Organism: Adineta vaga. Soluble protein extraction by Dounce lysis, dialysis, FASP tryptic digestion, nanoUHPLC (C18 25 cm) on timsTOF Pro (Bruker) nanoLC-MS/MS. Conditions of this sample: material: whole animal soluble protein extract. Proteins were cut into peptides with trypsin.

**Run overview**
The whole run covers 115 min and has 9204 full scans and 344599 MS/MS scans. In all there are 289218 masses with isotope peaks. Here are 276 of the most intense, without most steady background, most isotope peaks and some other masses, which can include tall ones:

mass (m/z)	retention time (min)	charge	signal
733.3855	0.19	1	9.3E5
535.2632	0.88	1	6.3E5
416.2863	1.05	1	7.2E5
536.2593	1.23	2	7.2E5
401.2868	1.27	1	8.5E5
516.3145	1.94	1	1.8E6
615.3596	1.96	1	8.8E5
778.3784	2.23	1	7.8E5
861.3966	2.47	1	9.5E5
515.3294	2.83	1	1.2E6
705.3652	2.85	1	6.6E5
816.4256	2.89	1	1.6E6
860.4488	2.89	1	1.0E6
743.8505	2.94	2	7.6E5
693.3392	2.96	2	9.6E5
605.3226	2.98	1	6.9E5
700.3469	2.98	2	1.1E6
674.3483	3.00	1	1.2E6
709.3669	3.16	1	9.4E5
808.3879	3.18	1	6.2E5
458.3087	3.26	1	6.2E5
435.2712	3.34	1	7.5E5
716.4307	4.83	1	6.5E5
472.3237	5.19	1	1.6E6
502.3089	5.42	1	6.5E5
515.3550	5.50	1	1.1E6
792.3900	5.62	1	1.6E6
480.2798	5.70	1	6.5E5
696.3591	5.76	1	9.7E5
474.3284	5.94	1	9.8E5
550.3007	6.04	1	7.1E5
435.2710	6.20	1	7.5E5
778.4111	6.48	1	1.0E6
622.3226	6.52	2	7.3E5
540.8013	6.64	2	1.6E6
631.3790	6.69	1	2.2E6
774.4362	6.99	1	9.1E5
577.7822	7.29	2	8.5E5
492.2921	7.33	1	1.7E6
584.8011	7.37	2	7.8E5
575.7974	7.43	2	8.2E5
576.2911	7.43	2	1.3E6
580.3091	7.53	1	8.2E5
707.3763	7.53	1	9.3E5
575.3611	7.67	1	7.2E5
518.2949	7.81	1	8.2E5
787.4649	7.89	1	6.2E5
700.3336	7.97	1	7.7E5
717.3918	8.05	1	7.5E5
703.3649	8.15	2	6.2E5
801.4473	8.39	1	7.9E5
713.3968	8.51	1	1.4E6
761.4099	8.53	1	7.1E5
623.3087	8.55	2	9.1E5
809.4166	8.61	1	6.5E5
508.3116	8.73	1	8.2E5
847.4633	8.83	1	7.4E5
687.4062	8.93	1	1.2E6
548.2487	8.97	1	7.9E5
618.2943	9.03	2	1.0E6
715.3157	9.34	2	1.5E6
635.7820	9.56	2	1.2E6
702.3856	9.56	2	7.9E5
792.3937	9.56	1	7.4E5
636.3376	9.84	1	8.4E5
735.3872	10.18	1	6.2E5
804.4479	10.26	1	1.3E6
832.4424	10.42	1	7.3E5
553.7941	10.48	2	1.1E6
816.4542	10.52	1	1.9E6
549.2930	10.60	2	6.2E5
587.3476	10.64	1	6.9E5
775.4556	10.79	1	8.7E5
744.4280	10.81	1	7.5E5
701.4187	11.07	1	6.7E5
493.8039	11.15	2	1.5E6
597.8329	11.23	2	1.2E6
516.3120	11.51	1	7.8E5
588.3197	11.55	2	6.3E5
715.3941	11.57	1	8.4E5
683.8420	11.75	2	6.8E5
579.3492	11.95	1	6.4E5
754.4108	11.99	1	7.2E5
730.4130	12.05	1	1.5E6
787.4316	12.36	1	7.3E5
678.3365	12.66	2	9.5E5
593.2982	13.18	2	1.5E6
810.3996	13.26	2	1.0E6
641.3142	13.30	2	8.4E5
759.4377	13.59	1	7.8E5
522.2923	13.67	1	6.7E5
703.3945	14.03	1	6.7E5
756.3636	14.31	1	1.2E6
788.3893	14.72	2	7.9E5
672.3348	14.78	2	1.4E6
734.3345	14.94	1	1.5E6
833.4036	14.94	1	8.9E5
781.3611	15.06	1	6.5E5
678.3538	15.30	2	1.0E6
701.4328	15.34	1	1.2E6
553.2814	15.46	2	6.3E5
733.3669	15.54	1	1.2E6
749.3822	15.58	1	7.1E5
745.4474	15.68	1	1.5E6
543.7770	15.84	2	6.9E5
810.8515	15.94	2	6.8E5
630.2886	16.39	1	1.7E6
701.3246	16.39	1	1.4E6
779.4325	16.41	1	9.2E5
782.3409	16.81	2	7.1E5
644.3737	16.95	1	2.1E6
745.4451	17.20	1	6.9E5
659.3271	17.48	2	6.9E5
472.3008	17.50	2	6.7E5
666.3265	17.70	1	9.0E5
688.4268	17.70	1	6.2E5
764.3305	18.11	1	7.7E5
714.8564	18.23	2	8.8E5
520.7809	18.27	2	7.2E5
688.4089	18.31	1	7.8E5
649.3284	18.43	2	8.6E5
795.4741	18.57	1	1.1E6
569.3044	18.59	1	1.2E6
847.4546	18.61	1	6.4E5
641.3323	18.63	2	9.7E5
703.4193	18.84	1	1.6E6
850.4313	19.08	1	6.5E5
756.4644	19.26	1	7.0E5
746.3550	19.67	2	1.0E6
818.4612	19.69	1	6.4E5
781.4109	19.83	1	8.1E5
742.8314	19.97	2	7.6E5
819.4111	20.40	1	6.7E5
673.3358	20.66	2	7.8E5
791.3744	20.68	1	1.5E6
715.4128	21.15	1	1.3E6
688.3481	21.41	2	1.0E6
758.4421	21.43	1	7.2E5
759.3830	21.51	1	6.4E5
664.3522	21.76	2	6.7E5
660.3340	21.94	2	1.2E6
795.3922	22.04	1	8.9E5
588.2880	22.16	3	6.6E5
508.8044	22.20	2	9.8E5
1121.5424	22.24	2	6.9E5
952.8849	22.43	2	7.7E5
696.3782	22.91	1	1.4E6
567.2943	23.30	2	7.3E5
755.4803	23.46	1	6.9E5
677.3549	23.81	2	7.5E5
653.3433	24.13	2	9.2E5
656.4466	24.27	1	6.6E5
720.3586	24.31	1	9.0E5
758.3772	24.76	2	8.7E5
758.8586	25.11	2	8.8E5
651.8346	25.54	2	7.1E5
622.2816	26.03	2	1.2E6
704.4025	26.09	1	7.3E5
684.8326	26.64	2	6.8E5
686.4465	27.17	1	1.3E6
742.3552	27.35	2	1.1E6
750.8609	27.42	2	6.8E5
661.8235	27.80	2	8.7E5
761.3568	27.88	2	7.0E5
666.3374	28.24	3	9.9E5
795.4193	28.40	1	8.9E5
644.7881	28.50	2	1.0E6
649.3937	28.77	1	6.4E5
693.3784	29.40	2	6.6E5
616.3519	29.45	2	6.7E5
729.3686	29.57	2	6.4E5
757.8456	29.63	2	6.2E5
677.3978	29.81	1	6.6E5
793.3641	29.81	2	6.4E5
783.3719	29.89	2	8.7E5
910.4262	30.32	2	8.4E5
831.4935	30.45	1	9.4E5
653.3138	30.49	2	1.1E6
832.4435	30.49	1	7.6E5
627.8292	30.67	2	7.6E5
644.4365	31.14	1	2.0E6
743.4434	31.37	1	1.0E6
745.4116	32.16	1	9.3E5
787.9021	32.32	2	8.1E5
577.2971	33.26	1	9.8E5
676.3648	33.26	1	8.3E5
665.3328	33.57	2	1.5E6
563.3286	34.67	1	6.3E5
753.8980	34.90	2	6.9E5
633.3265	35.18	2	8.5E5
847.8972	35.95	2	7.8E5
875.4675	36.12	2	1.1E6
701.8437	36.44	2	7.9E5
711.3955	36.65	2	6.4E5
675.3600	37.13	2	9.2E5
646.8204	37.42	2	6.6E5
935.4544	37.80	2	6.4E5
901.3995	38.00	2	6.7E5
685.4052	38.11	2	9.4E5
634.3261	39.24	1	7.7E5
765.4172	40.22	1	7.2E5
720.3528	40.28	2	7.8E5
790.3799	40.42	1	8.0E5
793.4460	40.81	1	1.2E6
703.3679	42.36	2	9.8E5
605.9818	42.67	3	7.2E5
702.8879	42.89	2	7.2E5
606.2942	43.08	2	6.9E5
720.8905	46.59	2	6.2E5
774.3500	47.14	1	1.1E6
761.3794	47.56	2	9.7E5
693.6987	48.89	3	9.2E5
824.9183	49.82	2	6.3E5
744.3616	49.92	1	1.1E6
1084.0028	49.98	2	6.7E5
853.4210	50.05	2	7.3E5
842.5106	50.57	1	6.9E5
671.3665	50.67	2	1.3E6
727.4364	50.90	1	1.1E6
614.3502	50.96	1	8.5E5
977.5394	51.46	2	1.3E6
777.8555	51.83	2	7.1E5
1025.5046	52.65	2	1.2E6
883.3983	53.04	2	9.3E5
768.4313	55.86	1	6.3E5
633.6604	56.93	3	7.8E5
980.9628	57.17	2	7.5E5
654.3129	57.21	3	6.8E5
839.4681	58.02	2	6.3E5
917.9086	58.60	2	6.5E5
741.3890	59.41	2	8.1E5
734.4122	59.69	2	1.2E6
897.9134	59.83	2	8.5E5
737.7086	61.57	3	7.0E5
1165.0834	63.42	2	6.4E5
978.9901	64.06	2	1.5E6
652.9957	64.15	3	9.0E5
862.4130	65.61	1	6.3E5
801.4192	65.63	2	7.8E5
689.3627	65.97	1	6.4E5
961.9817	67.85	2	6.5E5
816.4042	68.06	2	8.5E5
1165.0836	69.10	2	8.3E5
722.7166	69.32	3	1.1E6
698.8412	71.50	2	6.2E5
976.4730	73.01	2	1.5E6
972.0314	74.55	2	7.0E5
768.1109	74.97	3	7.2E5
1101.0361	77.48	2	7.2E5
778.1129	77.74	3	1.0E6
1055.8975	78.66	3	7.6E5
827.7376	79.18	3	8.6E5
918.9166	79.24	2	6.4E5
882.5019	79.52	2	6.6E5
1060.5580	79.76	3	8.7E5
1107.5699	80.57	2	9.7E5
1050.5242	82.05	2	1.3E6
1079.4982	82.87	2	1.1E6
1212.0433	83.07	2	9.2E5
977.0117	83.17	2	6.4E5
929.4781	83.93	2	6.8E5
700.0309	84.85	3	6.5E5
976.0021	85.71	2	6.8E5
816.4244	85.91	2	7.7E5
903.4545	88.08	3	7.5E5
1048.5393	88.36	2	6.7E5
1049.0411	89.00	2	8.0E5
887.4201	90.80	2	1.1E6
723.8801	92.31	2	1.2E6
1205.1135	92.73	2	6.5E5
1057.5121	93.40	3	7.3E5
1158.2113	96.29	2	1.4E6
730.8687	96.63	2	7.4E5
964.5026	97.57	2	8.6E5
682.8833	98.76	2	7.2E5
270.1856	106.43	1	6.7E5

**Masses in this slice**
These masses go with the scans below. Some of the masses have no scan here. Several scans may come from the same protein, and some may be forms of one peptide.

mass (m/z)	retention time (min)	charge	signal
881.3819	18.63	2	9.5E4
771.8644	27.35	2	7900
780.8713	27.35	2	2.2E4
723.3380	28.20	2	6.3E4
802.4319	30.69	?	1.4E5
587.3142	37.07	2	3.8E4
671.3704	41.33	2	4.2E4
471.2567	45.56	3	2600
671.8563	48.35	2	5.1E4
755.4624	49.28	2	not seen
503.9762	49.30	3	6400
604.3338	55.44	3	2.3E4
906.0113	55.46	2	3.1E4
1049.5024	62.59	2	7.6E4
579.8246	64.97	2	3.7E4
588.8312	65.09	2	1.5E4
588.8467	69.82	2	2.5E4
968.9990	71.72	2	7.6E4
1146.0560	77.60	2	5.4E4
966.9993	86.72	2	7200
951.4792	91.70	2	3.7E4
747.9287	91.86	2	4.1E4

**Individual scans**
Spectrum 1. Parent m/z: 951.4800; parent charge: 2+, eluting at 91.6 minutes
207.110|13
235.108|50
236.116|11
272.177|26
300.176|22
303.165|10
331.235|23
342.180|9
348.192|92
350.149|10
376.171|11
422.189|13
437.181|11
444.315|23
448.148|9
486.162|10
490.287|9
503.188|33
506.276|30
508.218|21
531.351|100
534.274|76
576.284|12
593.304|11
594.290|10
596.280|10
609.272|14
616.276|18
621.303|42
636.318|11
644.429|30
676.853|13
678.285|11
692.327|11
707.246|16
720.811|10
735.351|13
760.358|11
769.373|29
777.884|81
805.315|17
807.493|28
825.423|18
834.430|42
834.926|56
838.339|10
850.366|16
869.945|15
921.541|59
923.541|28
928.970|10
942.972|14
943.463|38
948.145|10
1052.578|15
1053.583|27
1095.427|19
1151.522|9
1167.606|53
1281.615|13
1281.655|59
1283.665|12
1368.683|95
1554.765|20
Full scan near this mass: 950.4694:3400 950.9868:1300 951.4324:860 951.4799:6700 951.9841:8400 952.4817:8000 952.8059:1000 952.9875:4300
Best match: YAIWSNDMNYLSLLAK
ID confidence: 99%
Protein: Coatomer subunit alpha (XAT740_LOCUS15964, A0A814KRY4, Adineta ricciae)
Assigned peaks:
- 331.235: y3
- 444.315: y4
- 531.351: y5
- 644.429: y6
- 807.493: y7
- 921.541: y8
- 1052.578: y9
- 1167.606: y10
- 1281.655: y11
- 1368.683: y12
- 1554.765: y13
- 777.884: y13++
- 834.430: y14++
- 869.945: y15++
- 235.108: b2
- 348.192: b3
- 534.274: b4
- 621.303: b5
- 735.351: b6
- 850.366: b7
- 769.373: y13-NH3++
- 825.423: y14-H2O++
- 207.110: a2
- 506.276: a4
- 593.304: a5
- 942.972: p-NH3++
- 448.148: internal SNDM
- 503.188: internal WSND
- 834.926: y14++ 13C

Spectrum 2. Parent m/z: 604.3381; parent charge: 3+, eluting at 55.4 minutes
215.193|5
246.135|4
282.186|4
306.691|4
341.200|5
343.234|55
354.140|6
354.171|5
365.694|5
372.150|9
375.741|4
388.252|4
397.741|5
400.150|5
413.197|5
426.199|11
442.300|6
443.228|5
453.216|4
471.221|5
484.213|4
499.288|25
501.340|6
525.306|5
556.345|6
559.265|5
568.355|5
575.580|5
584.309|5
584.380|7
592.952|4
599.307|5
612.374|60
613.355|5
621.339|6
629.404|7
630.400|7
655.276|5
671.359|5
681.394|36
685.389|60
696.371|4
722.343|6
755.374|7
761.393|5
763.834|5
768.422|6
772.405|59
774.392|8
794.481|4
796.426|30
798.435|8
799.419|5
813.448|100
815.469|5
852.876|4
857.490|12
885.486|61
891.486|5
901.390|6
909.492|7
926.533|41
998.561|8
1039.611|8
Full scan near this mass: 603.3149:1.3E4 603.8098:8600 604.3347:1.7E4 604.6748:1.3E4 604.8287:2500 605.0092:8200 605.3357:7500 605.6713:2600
Best match: KLEQLC(cam)IIQENVPVK
ID confidence: 99%
Protein: Coatomer subunit alpha (XAT740_LOCUS15964, A0A814KRY4, Adineta ricciae)
Assigned peaks:
- 343.234: y3
- 442.300: y4
- 556.345: y5
- 685.389: y6
- 813.448: y7
- 926.533: y8
- 1039.611: y9
- 499.288: b4
- 612.374: b5
- 306.691: b5++
- 772.405: b6
- 885.486: b7
- 998.561: b8
- 796.426: y7-NH3
- 909.492: y8-NH3
- 755.374: b6-NH3
- 584.380: a5
- 857.490: a7
- 354.140: internal QEN-H2O
- 372.150: internal QEN
- 471.221: internal QENV

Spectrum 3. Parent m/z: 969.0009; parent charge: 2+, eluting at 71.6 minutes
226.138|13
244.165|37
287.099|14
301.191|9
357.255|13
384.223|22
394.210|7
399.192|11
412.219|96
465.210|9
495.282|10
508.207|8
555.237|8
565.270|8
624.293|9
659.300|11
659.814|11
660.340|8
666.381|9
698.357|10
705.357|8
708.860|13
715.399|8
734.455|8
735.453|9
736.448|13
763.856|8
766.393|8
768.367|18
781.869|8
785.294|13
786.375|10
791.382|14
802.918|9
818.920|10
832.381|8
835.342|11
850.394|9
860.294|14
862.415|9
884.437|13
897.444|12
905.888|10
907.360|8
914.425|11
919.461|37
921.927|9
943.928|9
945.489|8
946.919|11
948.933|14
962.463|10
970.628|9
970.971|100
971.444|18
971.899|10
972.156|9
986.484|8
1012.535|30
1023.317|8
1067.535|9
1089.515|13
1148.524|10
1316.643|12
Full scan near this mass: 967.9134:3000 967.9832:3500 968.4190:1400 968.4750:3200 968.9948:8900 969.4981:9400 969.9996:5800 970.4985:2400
Best match: VPSQPDTSIYDLYTIPK
ID confidence: 99%
Protein: Coatomer subunit alpha (XAT740_LOCUS15964, A0A814KRY4, Adineta ricciae)
Assigned peaks:
- 244.165: y2
- 357.255: y3
- 734.455: y6
- 1012.535: y8
- 919.461: y16++
- 412.219: b4
- 624.293: b6
- 1316.643: b12
- 818.920: y14-NH3++
- 862.415: y15-NH3++
- 394.210: b4-H2O
- 384.223: a4

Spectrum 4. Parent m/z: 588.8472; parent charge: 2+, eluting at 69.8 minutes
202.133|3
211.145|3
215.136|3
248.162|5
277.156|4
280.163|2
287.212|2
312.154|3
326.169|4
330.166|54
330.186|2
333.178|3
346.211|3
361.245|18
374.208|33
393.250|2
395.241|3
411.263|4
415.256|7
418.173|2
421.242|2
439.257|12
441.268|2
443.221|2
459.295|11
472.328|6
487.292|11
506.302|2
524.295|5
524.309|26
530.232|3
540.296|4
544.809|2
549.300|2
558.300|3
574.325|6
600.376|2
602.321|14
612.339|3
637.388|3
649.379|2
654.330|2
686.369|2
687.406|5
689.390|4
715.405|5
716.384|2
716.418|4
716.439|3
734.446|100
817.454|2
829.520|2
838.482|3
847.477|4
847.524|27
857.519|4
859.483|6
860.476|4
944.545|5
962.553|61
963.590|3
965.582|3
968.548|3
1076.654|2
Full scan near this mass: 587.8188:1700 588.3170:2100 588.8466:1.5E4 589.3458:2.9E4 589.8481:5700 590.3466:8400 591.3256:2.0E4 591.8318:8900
Best match: TLDLPIYITK
ID confidence: 99%
Protein: Coatomer subunit alpha (XAT740_LOCUS15964, A0A814KRY4, Adineta ricciae)
Assigned peaks:
- 248.162: y2
- 361.245: y3
- 524.309: y4
- 637.388: y5
- 734.446: y6
- 847.524: y7
- 962.553: y8
- 215.136: b2
- 330.166: b3
- 540.296: b5
- 506.302: y4-H2O
- 716.439: y6-H2O
- 829.520: y7-H2O
- 415.256: y7-H2O++
- 944.545: y8-H2O
- 312.154: b3-H2O
- 211.145: internal LP
- 277.156: internal IY
- 326.169: internal DLP
- 374.208: internal PIY
- 439.257: internal LDLP
- 487.292: internal LPIY

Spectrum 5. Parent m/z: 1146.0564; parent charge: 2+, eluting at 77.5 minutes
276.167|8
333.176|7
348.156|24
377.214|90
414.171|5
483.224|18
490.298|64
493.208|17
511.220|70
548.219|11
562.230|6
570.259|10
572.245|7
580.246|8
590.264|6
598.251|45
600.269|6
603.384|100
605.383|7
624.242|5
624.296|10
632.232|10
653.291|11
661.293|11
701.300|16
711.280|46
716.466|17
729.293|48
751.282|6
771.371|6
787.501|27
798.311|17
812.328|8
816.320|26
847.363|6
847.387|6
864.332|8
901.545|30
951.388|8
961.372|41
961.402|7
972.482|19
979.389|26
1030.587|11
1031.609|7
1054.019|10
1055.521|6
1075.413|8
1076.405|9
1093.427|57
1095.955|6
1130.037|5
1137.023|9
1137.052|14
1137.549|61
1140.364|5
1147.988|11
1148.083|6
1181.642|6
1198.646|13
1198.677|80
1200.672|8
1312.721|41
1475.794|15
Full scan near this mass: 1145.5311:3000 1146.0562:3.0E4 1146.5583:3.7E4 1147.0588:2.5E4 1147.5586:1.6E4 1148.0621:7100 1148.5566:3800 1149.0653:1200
Best match: AP(ox)YYSMSYNPAENAIILTTR
ID confidence: 98%
Protein: Coatomer subunit alpha (XAT740_LOCUS15964, A0A814KRY4, Adineta ricciae)
Assigned peaks:
- 276.167: y2
- 377.214: y3
- 490.298: y4
- 603.384: y5
- 716.466: y6
- 787.501: y7
- 901.545: y8
- 1030.587: y9
- 1198.677: y11
- 1312.721: y12
- 1475.794: y13
- 972.482: y17++
- 1054.019: y18++
- 348.156: b3
- 511.220: b4
- 598.251: b5
- 729.293: b6
- 816.320: b7
- 979.389: b8
- 1093.427: b9
- 1181.642: y11-NH3
- 493.208: b4-H2O
- 580.246: b5-H2O
- 711.280: b6-H2O
- 798.311: b7-H2O
- 961.372: b8-H2O
- 1075.413: b9-H2O
- 1076.405: b9-NH3
- 483.224: a4
- 570.259: a5
- 701.300: a6
- 951.388: a8
- 1137.052: p-H2O++
- 1137.549: p-NH3++

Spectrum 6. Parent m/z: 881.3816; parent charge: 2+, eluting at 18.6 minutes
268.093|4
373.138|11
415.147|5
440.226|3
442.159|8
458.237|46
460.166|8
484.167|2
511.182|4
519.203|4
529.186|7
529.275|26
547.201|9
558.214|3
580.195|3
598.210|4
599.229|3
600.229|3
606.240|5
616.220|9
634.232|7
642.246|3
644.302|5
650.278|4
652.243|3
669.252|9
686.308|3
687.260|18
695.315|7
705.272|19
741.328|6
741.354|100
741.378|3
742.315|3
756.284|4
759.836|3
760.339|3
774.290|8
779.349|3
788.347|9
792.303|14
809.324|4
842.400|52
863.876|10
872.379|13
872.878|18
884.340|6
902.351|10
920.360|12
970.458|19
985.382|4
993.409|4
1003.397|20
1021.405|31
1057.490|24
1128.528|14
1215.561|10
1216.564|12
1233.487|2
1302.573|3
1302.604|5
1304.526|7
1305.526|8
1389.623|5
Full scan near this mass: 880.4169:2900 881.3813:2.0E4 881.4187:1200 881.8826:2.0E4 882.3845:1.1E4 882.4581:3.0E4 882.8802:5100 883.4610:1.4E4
Best match: DAGESSSSTQAPDAPEGR
ID confidence: 99%
Protein: Coatomer subunit alpha (XAT740_LOCUS15964, A0A814KRY4, Adineta ricciae)
Assigned peaks:
- 458.237: y4
- 529.275: y5
- 644.302: y6
- 741.354: y7
- 1128.528: y11
- 1215.561: y12
- 1302.604: y13
- 1389.623: y14
- 695.315: y14++
- 759.836: y15++
- 788.347: y16++
- 373.138: b4
- 460.166: b5
- 547.201: b6
- 634.232: b7
- 1021.405: b11
- 1233.487: b13
- 1304.526: b14
- 440.226: y4-H2O
- 686.308: y14-H2O++
- 779.349: y16-H2O++
- 442.159: b5-H2O
- 529.186: b6-H2O
- 616.220: b7-H2O
- 1003.397: b11-H2O
- 519.203: a6
- 606.240: a7
- 993.409: a11
- 872.379: p-H2O++
- 760.339: y15++ 13C
- 872.878: p-H2O++ 13C
- 1216.564: y12 13C
- 1305.526: b14 13C

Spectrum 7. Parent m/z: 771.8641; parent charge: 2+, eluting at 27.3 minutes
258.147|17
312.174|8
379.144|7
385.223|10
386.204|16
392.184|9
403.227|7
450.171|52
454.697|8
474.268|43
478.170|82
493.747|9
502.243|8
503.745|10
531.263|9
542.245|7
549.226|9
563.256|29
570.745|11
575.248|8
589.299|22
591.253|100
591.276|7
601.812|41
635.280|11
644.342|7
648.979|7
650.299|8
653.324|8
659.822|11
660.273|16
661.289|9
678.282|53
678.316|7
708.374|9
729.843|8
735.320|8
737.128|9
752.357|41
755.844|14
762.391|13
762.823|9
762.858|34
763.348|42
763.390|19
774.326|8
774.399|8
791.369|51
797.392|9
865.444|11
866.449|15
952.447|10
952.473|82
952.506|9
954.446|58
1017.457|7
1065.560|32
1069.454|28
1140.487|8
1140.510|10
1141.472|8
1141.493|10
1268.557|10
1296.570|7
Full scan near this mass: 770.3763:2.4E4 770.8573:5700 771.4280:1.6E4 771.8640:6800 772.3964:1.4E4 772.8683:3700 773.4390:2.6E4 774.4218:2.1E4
Best match: (pyro)-ENDHISLYDAQQK
ID confidence: 70%
Protein: Coatomer subunit alpha (XAT740_LOCUS15964, A0A814KRY4, Adineta ricciae), if the peptide is right
Assigned peaks:
- 403.227: y3
- 474.268: y4
- 589.299: y5
- 752.357: y6
- 865.444: y7
- 952.473: y8
- 1065.560: y9
- 601.812: y10++
- 478.170: b4
- 591.253: b5
- 678.282: b6
- 791.369: b7
- 954.446: b8
- 1069.454: b9
- 1140.487: b10
- 570.745: b10++
- 1268.557: b11
- 258.147: y2-NH3
- 385.223: y3-H2O
- 386.204: y3-NH3
- 660.273: b6-H2O
- 450.171: a4
- 563.256: a5
- 762.858: p-H2O++
- 763.348: p-NH3++
- 392.184: internal LYD
- 1141.493: b10 13C

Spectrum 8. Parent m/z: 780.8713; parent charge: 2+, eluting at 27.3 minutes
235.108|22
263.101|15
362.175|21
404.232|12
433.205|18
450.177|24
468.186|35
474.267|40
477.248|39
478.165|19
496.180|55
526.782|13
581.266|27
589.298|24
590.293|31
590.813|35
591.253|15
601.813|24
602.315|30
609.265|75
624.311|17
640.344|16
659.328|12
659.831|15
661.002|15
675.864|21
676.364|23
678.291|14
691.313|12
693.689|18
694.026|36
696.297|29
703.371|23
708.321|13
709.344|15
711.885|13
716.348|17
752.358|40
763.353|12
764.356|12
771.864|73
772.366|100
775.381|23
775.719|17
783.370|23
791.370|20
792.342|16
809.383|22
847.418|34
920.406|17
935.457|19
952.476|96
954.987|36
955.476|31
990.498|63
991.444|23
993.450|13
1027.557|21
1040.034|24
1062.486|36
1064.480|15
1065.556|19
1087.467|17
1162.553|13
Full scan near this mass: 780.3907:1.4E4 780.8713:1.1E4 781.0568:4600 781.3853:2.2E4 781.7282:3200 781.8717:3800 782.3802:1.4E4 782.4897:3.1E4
Best match: ENDHISLYDAQQK
ID confidence: 99%
Protein: Coatomer subunit alpha (XAT740_LOCUS15964, A0A814KRY4, Adineta ricciae)
Assigned peaks:
- 474.267: y4
- 589.298: y5
- 752.358: y6
- 952.476: y8
- 1065.556: y9
- 601.813: y10++
- 659.328: y11++
- 716.348: y12++
- 496.180: b4
- 609.265: b5
- 696.297: b6
- 809.383: b7
- 1087.467: b9
- 935.457: y8-NH3
- 478.165: b4-H2O
- 591.253: b5-H2O
- 678.291: b6-H2O
- 791.370: b7-H2O
- 468.186: a4
- 581.266: a5
- 771.864: p-H2O++
- 772.366: p-NH3++
- 602.315: y10++ 13C
- 659.831: y11++ 13C
Probable co-eluting peptide: DFVASKPAHVQVAAQNC(cam)YHAK/3 at m/z 781.06, with b2 263.101, b3 362.175, y6 792.342, y7 920.406, y8 991.444, y9 1062.486

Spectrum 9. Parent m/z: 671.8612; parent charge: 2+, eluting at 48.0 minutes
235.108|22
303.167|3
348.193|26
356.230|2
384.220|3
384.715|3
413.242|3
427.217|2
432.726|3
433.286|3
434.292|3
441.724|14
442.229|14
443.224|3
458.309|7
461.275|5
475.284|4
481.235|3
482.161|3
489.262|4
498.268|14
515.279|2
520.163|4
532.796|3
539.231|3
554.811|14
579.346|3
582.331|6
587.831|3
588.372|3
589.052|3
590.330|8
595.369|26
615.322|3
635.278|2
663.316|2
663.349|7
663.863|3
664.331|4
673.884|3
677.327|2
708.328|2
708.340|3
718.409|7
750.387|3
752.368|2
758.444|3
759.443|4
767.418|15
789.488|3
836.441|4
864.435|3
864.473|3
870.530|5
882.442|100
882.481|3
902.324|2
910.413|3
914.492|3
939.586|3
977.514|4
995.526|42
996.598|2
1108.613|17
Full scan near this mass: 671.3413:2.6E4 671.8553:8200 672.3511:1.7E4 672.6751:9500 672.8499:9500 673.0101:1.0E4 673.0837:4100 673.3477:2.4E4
Best match: YALIN(deam)GDHGIIR
ID confidence: 99%
Protein: Coatomer subunit alpha (XAT740_LOCUS15964, A0A814KRY4, Adineta ricciae)
Assigned peaks:
- 458.309: y4
- 595.369: y5
- 767.418: y7
- 882.442: y8
- 441.724: y8++
- 995.526: y9
- 498.268: y9++
- 1108.613: y10
- 554.811: y10++
- 590.330: y11++
- 235.108: b2
- 348.193: b3
- 461.275: b4
- 750.387: y7-NH3
- 864.435: y8-H2O
- 977.514: y9-H2O
- 489.262: y9-H2O++
- 615.322: b6-H2O
- 663.349: p-NH3++
- 413.242: internal ALIN(deam)
- 442.229: y8++ 13C

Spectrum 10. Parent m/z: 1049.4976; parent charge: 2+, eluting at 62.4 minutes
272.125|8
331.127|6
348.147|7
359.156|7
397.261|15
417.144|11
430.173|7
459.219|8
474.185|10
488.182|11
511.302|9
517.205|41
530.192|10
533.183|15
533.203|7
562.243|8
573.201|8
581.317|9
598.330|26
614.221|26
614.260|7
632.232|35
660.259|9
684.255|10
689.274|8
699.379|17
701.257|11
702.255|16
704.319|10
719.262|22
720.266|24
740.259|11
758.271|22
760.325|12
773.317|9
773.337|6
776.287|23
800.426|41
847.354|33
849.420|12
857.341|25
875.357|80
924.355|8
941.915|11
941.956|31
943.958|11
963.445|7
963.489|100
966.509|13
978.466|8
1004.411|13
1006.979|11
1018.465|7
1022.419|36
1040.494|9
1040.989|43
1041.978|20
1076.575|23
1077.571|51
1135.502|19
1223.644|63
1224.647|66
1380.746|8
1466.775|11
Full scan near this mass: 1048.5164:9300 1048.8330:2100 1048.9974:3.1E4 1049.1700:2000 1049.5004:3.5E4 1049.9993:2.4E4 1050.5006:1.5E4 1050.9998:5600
Best match: SGAWDDSGVFIYTTSNHIK
ID confidence: 99%
Protein: Coatomer subunit alpha (XAT740_LOCUS15964, A0A814KRY4, Adineta ricciae)
Assigned peaks:
- 397.261: y3
- 511.302: y4
- 598.330: y5
- 699.379: y6
- 800.426: y7
- 963.489: y8
- 1076.575: y9
- 1223.644: y10
- 1466.775: y13
- 941.956: y16++
- 517.205: b5
- 632.232: b6
- 719.262: b7
- 776.287: b8
- 875.357: b9
- 1022.419: b10
- 1135.502: b11
- 614.221: b6-H2O
- 701.257: b7-H2O
- 758.271: b8-H2O
- 857.341: b9-H2O
- 1004.411: b10-H2O
- 847.354: a9
- 1040.494: p-H2O++
- 1040.989: p-NH3++
- 359.156: internal DSGV
- 417.144: internal WDD
- 430.173: internal GAWD
- 488.182: internal AWDD
- 1224.647: y10 13C

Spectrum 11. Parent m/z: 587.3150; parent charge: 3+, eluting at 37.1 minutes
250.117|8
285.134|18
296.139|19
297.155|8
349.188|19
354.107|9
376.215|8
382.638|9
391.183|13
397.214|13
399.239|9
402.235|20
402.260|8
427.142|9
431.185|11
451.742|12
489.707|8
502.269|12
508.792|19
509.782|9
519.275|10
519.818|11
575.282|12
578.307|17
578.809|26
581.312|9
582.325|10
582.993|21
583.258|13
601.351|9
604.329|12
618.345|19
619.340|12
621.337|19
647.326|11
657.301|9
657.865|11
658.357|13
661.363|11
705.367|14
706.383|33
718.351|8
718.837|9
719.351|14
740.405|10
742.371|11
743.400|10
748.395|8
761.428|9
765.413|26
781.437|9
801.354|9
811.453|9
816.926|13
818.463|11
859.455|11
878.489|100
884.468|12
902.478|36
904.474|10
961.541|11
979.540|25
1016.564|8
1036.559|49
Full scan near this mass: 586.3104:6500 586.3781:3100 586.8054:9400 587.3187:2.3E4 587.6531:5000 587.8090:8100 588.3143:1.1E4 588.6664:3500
Best match: KGYPEVALHFVKDEK
ID confidence: 99%
Protein: Coatomer subunit alpha (XAT740_LOCUS15964, A0A814KRY4, Adineta ricciae)
Assigned peaks:
- 391.183: y3
- 519.275: y4
- 618.345: y5
- 765.413: y6
- 902.478: y7
- 451.742: y7++
- 657.865: y11++
- 706.383: y12++
- 349.188: b3
- 575.282: b5
- 621.337: b11++
- 748.395: y6-NH3
- 884.468: y7-H2O
- 581.312: p-H2O+++
Probable co-eluting peptide: HGTPAQIFFR/2 at m/z 587.31, with b7 705.367, y6 781.437, y7 878.489, y8 979.540, y9 1036.559

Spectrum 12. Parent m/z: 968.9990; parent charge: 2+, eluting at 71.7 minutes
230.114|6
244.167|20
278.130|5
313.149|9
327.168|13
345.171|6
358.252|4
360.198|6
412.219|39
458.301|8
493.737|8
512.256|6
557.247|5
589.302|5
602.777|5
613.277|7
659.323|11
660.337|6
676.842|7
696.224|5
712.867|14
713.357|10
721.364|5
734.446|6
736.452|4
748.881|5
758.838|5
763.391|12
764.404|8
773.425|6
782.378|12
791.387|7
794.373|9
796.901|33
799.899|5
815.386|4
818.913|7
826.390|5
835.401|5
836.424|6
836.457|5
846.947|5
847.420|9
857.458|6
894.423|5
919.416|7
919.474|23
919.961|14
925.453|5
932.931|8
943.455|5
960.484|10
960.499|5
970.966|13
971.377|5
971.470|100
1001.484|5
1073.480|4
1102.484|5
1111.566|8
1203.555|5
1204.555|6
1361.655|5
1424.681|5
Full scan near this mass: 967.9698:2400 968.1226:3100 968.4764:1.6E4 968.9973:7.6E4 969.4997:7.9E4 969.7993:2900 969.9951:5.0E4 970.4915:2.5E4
The same precursor as scan 3 and at about the same time. Recurring here: scan 3's b4, y2, y6 and y16++.
Best match: VPSQPDTSIYDLYTIPK
ID confidence: 90%
Protein: Coatomer subunit alpha (XAT740_LOCUS15964, A0A814KRY4, Adineta ricciae)
Assigned peaks:
- 244.167: y2
- 458.301: y4
- 734.446: y6
- 763.391: y13++
- 919.474: y16++
- 412.219: b4
- 925.453: b9
- 1203.555: b11
- 818.913: y14-NH3++
- 794.373: b8-H2O
- 960.484: p-NH3++
- 313.149: internal PSQ
- 1204.555: b11 13C

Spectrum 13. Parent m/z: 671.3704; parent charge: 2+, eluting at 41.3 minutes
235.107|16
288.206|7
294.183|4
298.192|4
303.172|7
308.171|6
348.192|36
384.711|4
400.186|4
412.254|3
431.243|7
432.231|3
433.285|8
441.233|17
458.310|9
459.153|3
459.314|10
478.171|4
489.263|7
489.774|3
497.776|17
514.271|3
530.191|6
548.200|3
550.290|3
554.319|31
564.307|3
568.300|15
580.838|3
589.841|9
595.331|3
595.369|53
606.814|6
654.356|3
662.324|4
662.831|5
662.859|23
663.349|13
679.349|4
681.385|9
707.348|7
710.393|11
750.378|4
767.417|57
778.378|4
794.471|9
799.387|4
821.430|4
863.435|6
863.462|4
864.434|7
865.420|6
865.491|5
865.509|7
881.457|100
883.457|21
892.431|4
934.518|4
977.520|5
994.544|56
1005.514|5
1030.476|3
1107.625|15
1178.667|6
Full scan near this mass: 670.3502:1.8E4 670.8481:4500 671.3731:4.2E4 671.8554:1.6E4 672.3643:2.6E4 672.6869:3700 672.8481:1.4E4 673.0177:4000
Compared with scan 9, this peptide measures about 0.98 Da lighter. Recurring here: that scan's b2, b3, y4, y5 and y7. Moved by the same mass, divided by the ion's charge: that scan's y8 to 881.457, y8++ to 441.233, y9 to 994.544, y9++ to 497.776, y10 to 1107.625.
Best match: YALINGDHGIIR
ID confidence: 99%
Protein: Coatomer subunit alpha (XAT740_LOCUS15964, A0A814KRY4, Adineta ricciae)
Assigned peaks:
- 288.206: y2
- 458.310: y4
- 595.369: y5
- 710.393: y6
- 767.417: y7
- 881.457: y8
- 441.233: y8++
- 994.544: y9
- 497.776: y9++
- 1107.625: y10
- 554.319: y10++
- 1178.667: y11
- 589.841: y11++
- 235.107: b2
- 348.192: b3
- 864.434: y8-NH3
- 432.231: y8-H2O++
- 977.520: y9-NH3
- 489.263: y9-NH3++
- 662.859: p-NH3++
- 308.171: internal HGI
- 400.186: internal INGD
- 412.254: internal ALIN

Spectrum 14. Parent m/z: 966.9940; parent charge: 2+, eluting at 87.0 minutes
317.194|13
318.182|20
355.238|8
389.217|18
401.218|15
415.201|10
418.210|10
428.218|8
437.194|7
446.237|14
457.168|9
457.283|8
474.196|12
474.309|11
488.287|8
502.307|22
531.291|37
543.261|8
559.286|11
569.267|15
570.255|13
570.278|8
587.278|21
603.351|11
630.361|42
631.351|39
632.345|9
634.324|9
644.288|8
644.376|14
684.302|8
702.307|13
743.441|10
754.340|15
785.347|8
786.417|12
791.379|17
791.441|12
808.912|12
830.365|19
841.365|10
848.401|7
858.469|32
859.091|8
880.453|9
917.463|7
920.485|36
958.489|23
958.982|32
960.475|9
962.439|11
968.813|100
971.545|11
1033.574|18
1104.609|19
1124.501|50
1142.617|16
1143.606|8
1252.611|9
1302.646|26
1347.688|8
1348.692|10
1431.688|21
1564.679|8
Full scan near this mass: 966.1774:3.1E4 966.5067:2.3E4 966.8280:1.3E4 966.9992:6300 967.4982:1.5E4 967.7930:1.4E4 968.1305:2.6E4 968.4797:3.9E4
Best match: FGLALEC(cam)GNIDIALEAAR
ID confidence: 99%
Protein: Coatomer subunit alpha (XAT740_LOCUS15964, A0A814KRY4, Adineta ricciae)
Assigned peaks:
- 317.194: y3
- 446.237: y4
- 630.361: y6
- 743.441: y7
- 858.469: y8
- 971.545: y9
- 1142.617: y11
- 1302.646: y12
- 1431.688: y13
- 318.182: b3
- 389.217: b4
- 502.307: b5
- 631.351: b6
- 791.379: b7
- 848.401: b8
- 962.439: b9
- 428.218: y4-H2O
- 474.309: a5
- 603.351: a6
- 958.489: p-NH3++
- 355.238: internal GLAL
Probable co-eluting peptide: SSQGNIEQAVEFILENR/2 at m/z 967.49, with b5 474.196, y4 531.291, b6 587.278, y5 644.376, y6 791.441, y7 920.485, y11 1347.688

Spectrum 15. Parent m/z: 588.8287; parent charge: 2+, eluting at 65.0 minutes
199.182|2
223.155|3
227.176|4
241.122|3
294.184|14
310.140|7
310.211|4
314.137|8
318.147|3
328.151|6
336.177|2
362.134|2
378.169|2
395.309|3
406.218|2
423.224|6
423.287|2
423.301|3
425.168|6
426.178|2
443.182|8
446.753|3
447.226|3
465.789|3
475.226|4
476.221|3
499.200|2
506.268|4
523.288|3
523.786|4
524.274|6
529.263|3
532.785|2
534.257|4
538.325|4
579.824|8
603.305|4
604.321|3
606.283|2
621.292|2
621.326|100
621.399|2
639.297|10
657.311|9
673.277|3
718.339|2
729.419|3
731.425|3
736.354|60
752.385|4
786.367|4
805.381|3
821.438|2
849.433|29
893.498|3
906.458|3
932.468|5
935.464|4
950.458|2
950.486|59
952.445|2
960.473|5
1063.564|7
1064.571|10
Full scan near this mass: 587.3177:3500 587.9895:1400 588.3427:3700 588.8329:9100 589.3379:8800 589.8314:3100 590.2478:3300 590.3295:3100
Best match: LLTIDPTEFK
ID confidence: 99%
Protein: Coatomer subunit alpha (XAT740_LOCUS15964, A0A814KRY4, Adineta ricciae)
Assigned peaks:
- 294.184: y2
- 423.224: y3
- 524.274: y4
- 621.326: y5
- 736.354: y6
- 849.433: y7
- 950.486: y8
- 1063.564: y9
- 227.176: b2
- 718.339: y6-H2O
- 932.468: y8-H2O
- 523.288: y9-H2O++
- 310.211: b3-H2O
- 423.301: b4-H2O
- 538.325: b5-H2O
- 199.182: a2
- 579.824: p-H2O++
- 310.140: internal PTE-H2O
- 314.137: internal DPT
- 328.151: internal PTE
- 378.169: internal TEF
- 443.182: internal DPTE

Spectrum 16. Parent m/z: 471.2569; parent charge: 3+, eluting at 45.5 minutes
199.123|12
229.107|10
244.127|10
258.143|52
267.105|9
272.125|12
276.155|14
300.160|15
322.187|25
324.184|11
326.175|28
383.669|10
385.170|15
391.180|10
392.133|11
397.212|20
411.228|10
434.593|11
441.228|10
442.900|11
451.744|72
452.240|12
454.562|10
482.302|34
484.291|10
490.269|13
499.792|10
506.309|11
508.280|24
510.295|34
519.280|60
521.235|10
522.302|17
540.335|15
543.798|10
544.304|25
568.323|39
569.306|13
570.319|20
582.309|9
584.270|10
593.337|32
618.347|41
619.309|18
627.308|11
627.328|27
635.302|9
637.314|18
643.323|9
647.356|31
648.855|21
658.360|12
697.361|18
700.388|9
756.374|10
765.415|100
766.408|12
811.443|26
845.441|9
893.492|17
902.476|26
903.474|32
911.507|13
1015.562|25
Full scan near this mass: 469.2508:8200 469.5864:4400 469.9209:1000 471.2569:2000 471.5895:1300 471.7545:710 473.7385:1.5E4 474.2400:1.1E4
Relative to scan 11, the neutral mass is about 348.17 Da lighter. Recurring here: that scan's y3, y4, y5, y6, y7 and y7++.
Best match: PEVALHFVKDEK
ID confidence: 99%
Protein: Coatomer subunit alpha (XAT740_LOCUS15964, A0A814KRY4, Adineta ricciae)
Assigned peaks:
- 276.155: y2
- 391.180: y3
- 519.280: y4
- 618.347: y5
- 765.415: y6
- 902.476: y7
- 451.744: y7++
- 1015.562: y8
- 508.280: y8++
- 543.798: y9++
- 593.337: y10++
- 326.175: b3
- 397.212: b4
- 510.295: b5
- 647.356: b6
- 324.184: b6++
- 893.492: b8
- 258.143: y2-H2O
- 648.855: y11-H2O++
- 482.302: a5
- 322.187: internal ALH
- 490.269: internal FVKD

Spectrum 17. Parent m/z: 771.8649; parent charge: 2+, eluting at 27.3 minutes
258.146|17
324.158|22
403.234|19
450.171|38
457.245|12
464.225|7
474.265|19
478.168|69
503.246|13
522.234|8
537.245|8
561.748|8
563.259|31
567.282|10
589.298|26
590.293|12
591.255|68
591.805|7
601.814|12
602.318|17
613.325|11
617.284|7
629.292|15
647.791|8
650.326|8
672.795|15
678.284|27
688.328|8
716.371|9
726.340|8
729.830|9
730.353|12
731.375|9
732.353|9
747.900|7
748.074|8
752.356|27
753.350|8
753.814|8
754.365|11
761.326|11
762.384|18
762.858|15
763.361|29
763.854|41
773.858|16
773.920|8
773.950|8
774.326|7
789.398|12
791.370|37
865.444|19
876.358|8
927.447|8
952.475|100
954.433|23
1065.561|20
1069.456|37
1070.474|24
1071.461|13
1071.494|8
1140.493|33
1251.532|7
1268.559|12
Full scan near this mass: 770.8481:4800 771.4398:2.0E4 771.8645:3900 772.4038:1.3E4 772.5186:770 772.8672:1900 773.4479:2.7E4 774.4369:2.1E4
Compared with scan 8, the neutral mass is about 18.01 Da lighter. Recurring here: that scan's y4, y5, y6, y8, y9 and y10++. Shifted by that mass: scan 8's b4 to 478.168, b5 to 591.255, b6 to 678.284, b7 to 791.370, b9 to 1069.456.
Best match: (pyro)-ENDHISLYDAQQK
ID confidence: 70%
Protein: Coatomer subunit alpha (XAT740_LOCUS15964, A0A814KRY4, Adineta ricciae), if the peptide is right
Assigned peaks:
- 403.234: y3
- 474.265: y4
- 589.298: y5
- 752.356: y6
- 865.444: y7
- 952.475: y8
- 1065.561: y9
- 601.814: y10++
- 478.168: b4
- 591.255: b5
- 678.284: b6
- 791.370: b7
- 954.433: b8
- 1069.456: b9
- 1140.493: b10
- 1268.559: b11
- 258.146: y2-NH3
- 457.245: y4-NH3
- 650.326: y11-H2O++
- 561.748: b10-H2O++
- 1251.532: b11-NH3
- 450.171: a4
- 563.259: a5
- 762.858: p-H2O++
- 763.361: p-NH3++
- 602.318: y10++ 13C

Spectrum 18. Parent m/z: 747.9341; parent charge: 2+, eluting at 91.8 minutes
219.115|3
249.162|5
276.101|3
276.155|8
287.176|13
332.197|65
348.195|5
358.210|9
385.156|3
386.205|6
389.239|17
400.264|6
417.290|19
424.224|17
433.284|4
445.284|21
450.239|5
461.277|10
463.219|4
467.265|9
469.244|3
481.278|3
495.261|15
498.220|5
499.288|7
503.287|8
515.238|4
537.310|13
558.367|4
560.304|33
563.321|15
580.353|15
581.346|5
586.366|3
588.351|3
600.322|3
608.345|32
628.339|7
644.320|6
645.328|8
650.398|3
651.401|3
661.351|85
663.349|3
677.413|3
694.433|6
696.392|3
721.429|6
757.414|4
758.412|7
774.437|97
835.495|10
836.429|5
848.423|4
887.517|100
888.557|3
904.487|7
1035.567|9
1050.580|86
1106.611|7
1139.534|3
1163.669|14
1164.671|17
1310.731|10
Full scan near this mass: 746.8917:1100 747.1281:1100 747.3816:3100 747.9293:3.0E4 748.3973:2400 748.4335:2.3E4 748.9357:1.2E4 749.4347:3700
Best match: LAFLYLITGNLEK
ID confidence: 99%
Protein: Coatomer subunit alpha (XAT740_LOCUS15964, A0A814KRY4, Adineta ricciae)
Assigned peaks:
- 276.155: y2
- 389.239: y3
- 503.287: y4
- 560.304: y5
- 661.351: y6
- 774.437: y7
- 887.517: y8
- 1050.580: y9
- 1163.669: y10
- 1310.731: y11
- 332.197: b3
- 445.284: b4
- 608.345: b5
- 721.429: b6
- 1106.611: b10
- 644.320: y6-NH3
- 757.414: y7-NH3
- 580.353: a5
- 219.115: internal AF
- 386.205: internal ITGN
- 424.224: internal FLY
- 495.261: internal AFLY
- 537.310: internal FLYL
- 1164.671: y10 13C

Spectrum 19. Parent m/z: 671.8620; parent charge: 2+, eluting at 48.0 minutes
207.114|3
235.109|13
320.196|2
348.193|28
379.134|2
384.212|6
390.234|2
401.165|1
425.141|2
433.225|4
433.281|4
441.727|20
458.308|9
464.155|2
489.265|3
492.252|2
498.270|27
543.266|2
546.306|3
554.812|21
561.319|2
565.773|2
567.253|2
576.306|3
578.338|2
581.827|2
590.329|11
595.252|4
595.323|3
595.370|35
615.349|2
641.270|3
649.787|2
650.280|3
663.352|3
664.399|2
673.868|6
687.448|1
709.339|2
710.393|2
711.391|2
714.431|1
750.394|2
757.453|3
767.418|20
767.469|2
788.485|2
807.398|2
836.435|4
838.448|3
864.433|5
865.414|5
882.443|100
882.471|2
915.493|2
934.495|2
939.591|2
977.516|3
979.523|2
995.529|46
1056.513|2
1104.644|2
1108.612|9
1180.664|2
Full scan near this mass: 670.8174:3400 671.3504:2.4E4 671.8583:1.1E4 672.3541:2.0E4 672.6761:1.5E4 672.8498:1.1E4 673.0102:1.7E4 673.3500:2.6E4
The same precursor as scan 9 and at about the same time. Recurring here: that scan's y7, y8, y8++, y9, y9++, y10, y10++ and y11++.
Best match: YALIN(deam)GDHGIIR
ID confidence: 99%
Protein: Coatomer subunit alpha (XAT740_LOCUS15964, A0A814KRY4, Adineta ricciae)
Assigned peaks:
- 458.308: y4
- 595.370: y5
- 710.393: y6
- 767.418: y7
- 384.212: y7++
- 882.443: y8
- 441.727: y8++
- 995.529: y9
- 498.270: y9++
- 1108.612: y10
- 554.812: y10++
- 590.329: y11++
- 235.109: b2
- 348.193: b3
- 576.306: b5
- 578.338: y5-NH3
- 750.394: y7-NH3
- 864.433: y8-H2O
- 865.414: y8-NH3
- 977.516: y9-H2O
- 489.265: y9-H2O++
- 207.114: a2
- 320.196: a3
- 663.352: p-NH3++
- 425.141: internal N(deam)GDH

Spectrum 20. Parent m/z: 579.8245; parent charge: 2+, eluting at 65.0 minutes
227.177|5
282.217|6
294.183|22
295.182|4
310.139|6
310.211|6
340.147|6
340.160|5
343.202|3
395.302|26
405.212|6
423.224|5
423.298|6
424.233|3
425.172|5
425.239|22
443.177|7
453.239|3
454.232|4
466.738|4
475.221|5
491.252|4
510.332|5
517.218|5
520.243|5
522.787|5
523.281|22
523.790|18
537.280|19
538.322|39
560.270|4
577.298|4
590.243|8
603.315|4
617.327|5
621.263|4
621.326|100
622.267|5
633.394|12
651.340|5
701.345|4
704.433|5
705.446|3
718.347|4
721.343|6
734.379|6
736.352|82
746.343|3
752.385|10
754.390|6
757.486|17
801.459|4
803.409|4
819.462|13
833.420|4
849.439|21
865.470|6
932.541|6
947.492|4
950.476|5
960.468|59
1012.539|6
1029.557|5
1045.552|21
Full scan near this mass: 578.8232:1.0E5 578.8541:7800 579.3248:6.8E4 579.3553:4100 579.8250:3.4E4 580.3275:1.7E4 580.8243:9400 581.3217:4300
Against scan 15, the neutral mass is about 18.01 Da lighter. Recurring here: that scan's b2, y2, y3, y5, y6 and y7. Moved by the same mass: scan 15's y9 to 1045.552.
Best match: LLT(-h2o)IDPTEFK
ID confidence: 90%
Protein: Coatomer subunit alpha (XAT740_LOCUS15964, A0A814KRY4, Adineta ricciae)
Assigned peaks:
- 294.183: y2
- 423.224: y3
- 621.326: y5
- 736.352: y6
- 849.439: y7
- 466.738: y8++
- 1045.552: y9
- 523.281: y9++
- 227.177: b2
- 310.211: b3
- 423.298: b4
- 538.322: b5
- 865.470: b8
- 1012.539: b9
- 405.212: y3-H2O
- 603.315: y5-H2O
- 718.347: y6-H2O
- 282.217: a3
- 395.302: a4
- 510.332: a5
- 425.239: internal LT(-h2o)ID
- 443.177: internal DPTE
- 475.221: internal PTEF

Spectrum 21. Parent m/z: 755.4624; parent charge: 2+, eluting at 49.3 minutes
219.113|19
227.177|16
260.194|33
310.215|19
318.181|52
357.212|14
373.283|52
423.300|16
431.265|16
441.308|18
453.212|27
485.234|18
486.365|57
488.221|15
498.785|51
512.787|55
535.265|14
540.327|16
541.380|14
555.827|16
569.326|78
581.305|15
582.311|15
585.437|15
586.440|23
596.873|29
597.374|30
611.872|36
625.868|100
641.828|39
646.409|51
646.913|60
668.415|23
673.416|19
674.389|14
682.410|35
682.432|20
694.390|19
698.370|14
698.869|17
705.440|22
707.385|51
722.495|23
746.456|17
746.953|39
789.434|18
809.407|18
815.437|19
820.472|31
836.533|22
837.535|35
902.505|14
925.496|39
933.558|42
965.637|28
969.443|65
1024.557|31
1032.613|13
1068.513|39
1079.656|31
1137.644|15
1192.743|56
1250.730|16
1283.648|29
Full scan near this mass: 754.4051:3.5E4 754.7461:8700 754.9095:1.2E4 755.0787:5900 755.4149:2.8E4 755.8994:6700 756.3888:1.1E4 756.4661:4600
Best match: FAVLDKNHVILIK
ID confidence: 99%
Protein: Coatomer subunit alpha (XAT740_LOCUS15964, A0A814KRY4, Adineta ricciae)
Assigned peaks:
- 260.194: y2
- 373.283: y3
- 486.365: y4
- 585.437: y5
- 722.495: y6
- 836.533: y7
- 1079.656: y9
- 540.327: y9++
- 1192.743: y10
- 596.873: y10++
- 646.409: y11++
- 219.113: b2
- 318.181: b3
- 431.265: b4
- 674.389: b6
- 925.496: b8
- 1024.557: b9
- 512.787: b9++
- 1137.644: b10
- 569.326: b10++
- 1250.730: b11
- 625.868: b11++
- 682.410: b12++
- 746.456: p-H2O++
- 746.953: p-NH3++
- 227.177: internal IL
- 357.212: internal LDK
- 597.374: y10++ 13C
- 646.913: y11++ 13C

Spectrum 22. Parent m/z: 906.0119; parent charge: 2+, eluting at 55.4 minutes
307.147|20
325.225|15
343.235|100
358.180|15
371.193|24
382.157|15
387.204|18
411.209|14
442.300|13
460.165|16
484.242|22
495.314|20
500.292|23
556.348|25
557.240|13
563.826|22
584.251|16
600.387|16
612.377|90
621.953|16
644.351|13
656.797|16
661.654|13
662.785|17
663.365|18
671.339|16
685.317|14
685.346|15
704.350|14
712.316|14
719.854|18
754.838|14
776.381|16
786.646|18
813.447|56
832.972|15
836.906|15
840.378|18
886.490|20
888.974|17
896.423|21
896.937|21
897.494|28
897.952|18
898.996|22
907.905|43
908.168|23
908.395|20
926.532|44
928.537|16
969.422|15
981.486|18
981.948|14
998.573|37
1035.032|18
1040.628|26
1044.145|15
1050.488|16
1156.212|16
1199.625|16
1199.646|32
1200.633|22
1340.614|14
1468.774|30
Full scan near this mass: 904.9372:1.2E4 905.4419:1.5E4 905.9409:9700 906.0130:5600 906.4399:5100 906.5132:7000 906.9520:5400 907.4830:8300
The same neutral mass as scan 2, in a different charge state and at about the same time. Shared peaks include that scan's b5, b8, y3, y4, y5, y7 and y8.
Best match: KLEQLC(cam)IIQENVPVK
ID confidence: 99%
Protein: Coatomer subunit alpha (XAT740_LOCUS15964, A0A814KRY4, Adineta ricciae)
Assigned peaks:
- 343.235: y3
- 442.300: y4
- 556.348: y5
- 813.447: y7
- 926.532: y8
- 1199.646: y10
- 612.377: b5
- 998.573: b8
- 563.826: b9++
- 1468.774: b12
- 325.225: y3-H2O
- 897.494: p-NH3++
- 371.193: internal LEQ
- 387.204: internal LC(cam)I
- 500.292: internal LC(cam)II

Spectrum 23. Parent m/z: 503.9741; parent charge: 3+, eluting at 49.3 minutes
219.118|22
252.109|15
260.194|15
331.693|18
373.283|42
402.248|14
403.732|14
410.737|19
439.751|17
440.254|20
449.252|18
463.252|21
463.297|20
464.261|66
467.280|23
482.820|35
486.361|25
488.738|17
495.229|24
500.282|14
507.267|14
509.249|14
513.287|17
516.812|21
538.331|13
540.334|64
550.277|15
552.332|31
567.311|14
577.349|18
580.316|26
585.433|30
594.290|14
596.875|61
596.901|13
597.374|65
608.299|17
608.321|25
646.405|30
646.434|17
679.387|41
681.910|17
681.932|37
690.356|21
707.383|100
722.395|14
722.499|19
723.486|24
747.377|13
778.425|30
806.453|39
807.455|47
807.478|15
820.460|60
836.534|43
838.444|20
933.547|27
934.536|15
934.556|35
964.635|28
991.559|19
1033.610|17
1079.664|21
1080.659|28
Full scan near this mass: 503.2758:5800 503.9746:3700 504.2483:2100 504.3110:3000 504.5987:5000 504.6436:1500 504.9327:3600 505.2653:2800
Same neutral mass as scan 21, in a different charge state and at about the same time. The peaks in common include that scan's y4, y5, y6, y7, y9, y9++, y10++ and y11++.
Best match: FAVLDKNHVILIK
ID confidence: 99%
Protein: Coatomer subunit alpha (XAT740_LOCUS15964, A0A814KRY4, Adineta ricciae)
Assigned peaks:
- 260.194: y2
- 373.283: y3
- 486.361: y4
- 585.433: y5
- 722.499: y6
- 836.534: y7
- 964.635: y8
- 482.820: y8++
- 1079.664: y9
- 540.334: y9++
- 596.875: y10++
- 646.405: y11++
- 681.932: y12++
- 463.252: b8++
- 464.261: internal NHVI
- 495.229: internal DKNH
- 597.374: y10++ 13C
- 1080.659: y9 13C

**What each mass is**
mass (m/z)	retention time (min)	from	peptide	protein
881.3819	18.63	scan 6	DAGESSSSTQAPDAPEGR	Coatomer subunit alpha (A0A814KRY4)
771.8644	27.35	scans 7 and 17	(pyro)-ENDHISLYDAQQK (uncertain)	Coatomer subunit alpha (A0A814KRY4), if the peptide is right
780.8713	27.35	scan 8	ENDHISLYDAQQK	Coatomer subunit alpha (A0A814KRY4)
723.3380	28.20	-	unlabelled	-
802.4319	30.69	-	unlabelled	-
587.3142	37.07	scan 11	KGYPEVALHFVKDEK	Coatomer subunit alpha (A0A814KRY4)
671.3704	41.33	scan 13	YALINGDHGIIR	Coatomer subunit alpha (A0A814KRY4)
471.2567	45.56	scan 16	PEVALHFVKDEK	Coatomer subunit alpha (A0A814KRY4)
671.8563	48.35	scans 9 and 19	YALIN(deam)GDHGIIR	Coatomer subunit alpha (A0A814KRY4)
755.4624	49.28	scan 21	FAVLDKNHVILIK	Coatomer subunit alpha (A0A814KRY4)
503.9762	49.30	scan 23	FAVLDKNHVILIK	Coatomer subunit alpha (A0A814KRY4)
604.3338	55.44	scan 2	KLEQLC(cam)IIQENVPVK	Coatomer subunit alpha (A0A814KRY4)
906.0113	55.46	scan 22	KLEQLC(cam)IIQENVPVK	Coatomer subunit alpha (A0A814KRY4)
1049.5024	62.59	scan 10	SGAWDDSGVFIYTTSNHIK	Coatomer subunit alpha (A0A814KRY4)
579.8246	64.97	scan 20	LLT(-h2o)IDPTEFK	Coatomer subunit alpha (A0A814KRY4)
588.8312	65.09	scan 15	LLTIDPTEFK	Coatomer subunit alpha (A0A814KRY4)
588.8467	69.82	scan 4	TLDLPIYITK	Coatomer subunit alpha (A0A814KRY4)
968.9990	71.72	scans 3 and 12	VPSQPDTSIYDLYTIPK	Coatomer subunit alpha (A0A814KRY4)
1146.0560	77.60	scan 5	AP(ox)YYSMSYNPAENAIILTTR	Coatomer subunit alpha (A0A814KRY4)
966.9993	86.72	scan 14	FGLALEC(cam)GNIDIALEAAR	Coatomer subunit alpha (A0A814KRY4)
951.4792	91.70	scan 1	YAIWSNDMNYLSLLAK	Coatomer subunit alpha (A0A814KRY4)
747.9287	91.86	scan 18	LAFLYLITGNLEK	Coatomer subunit alpha (A0A814KRY4)

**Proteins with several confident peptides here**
- Scans 1, 2, 3, 4, 5, 6, 8, 9, 10, 11, 12, 13, 14, 15, 16, 18, 19, 20, 21, 22 and 23: 15 peptides of Coatomer subunit alpha (XAT740_LOCUS15964, A0A814KRY4, Adineta ricciae). These scans cover residues 366-420, 435-447, 477-489, 502-517, 526-581, 598-607, 641-655, 658-675 and 712-724 of its 1199 residues. Scans 7 and 17 may belong here too.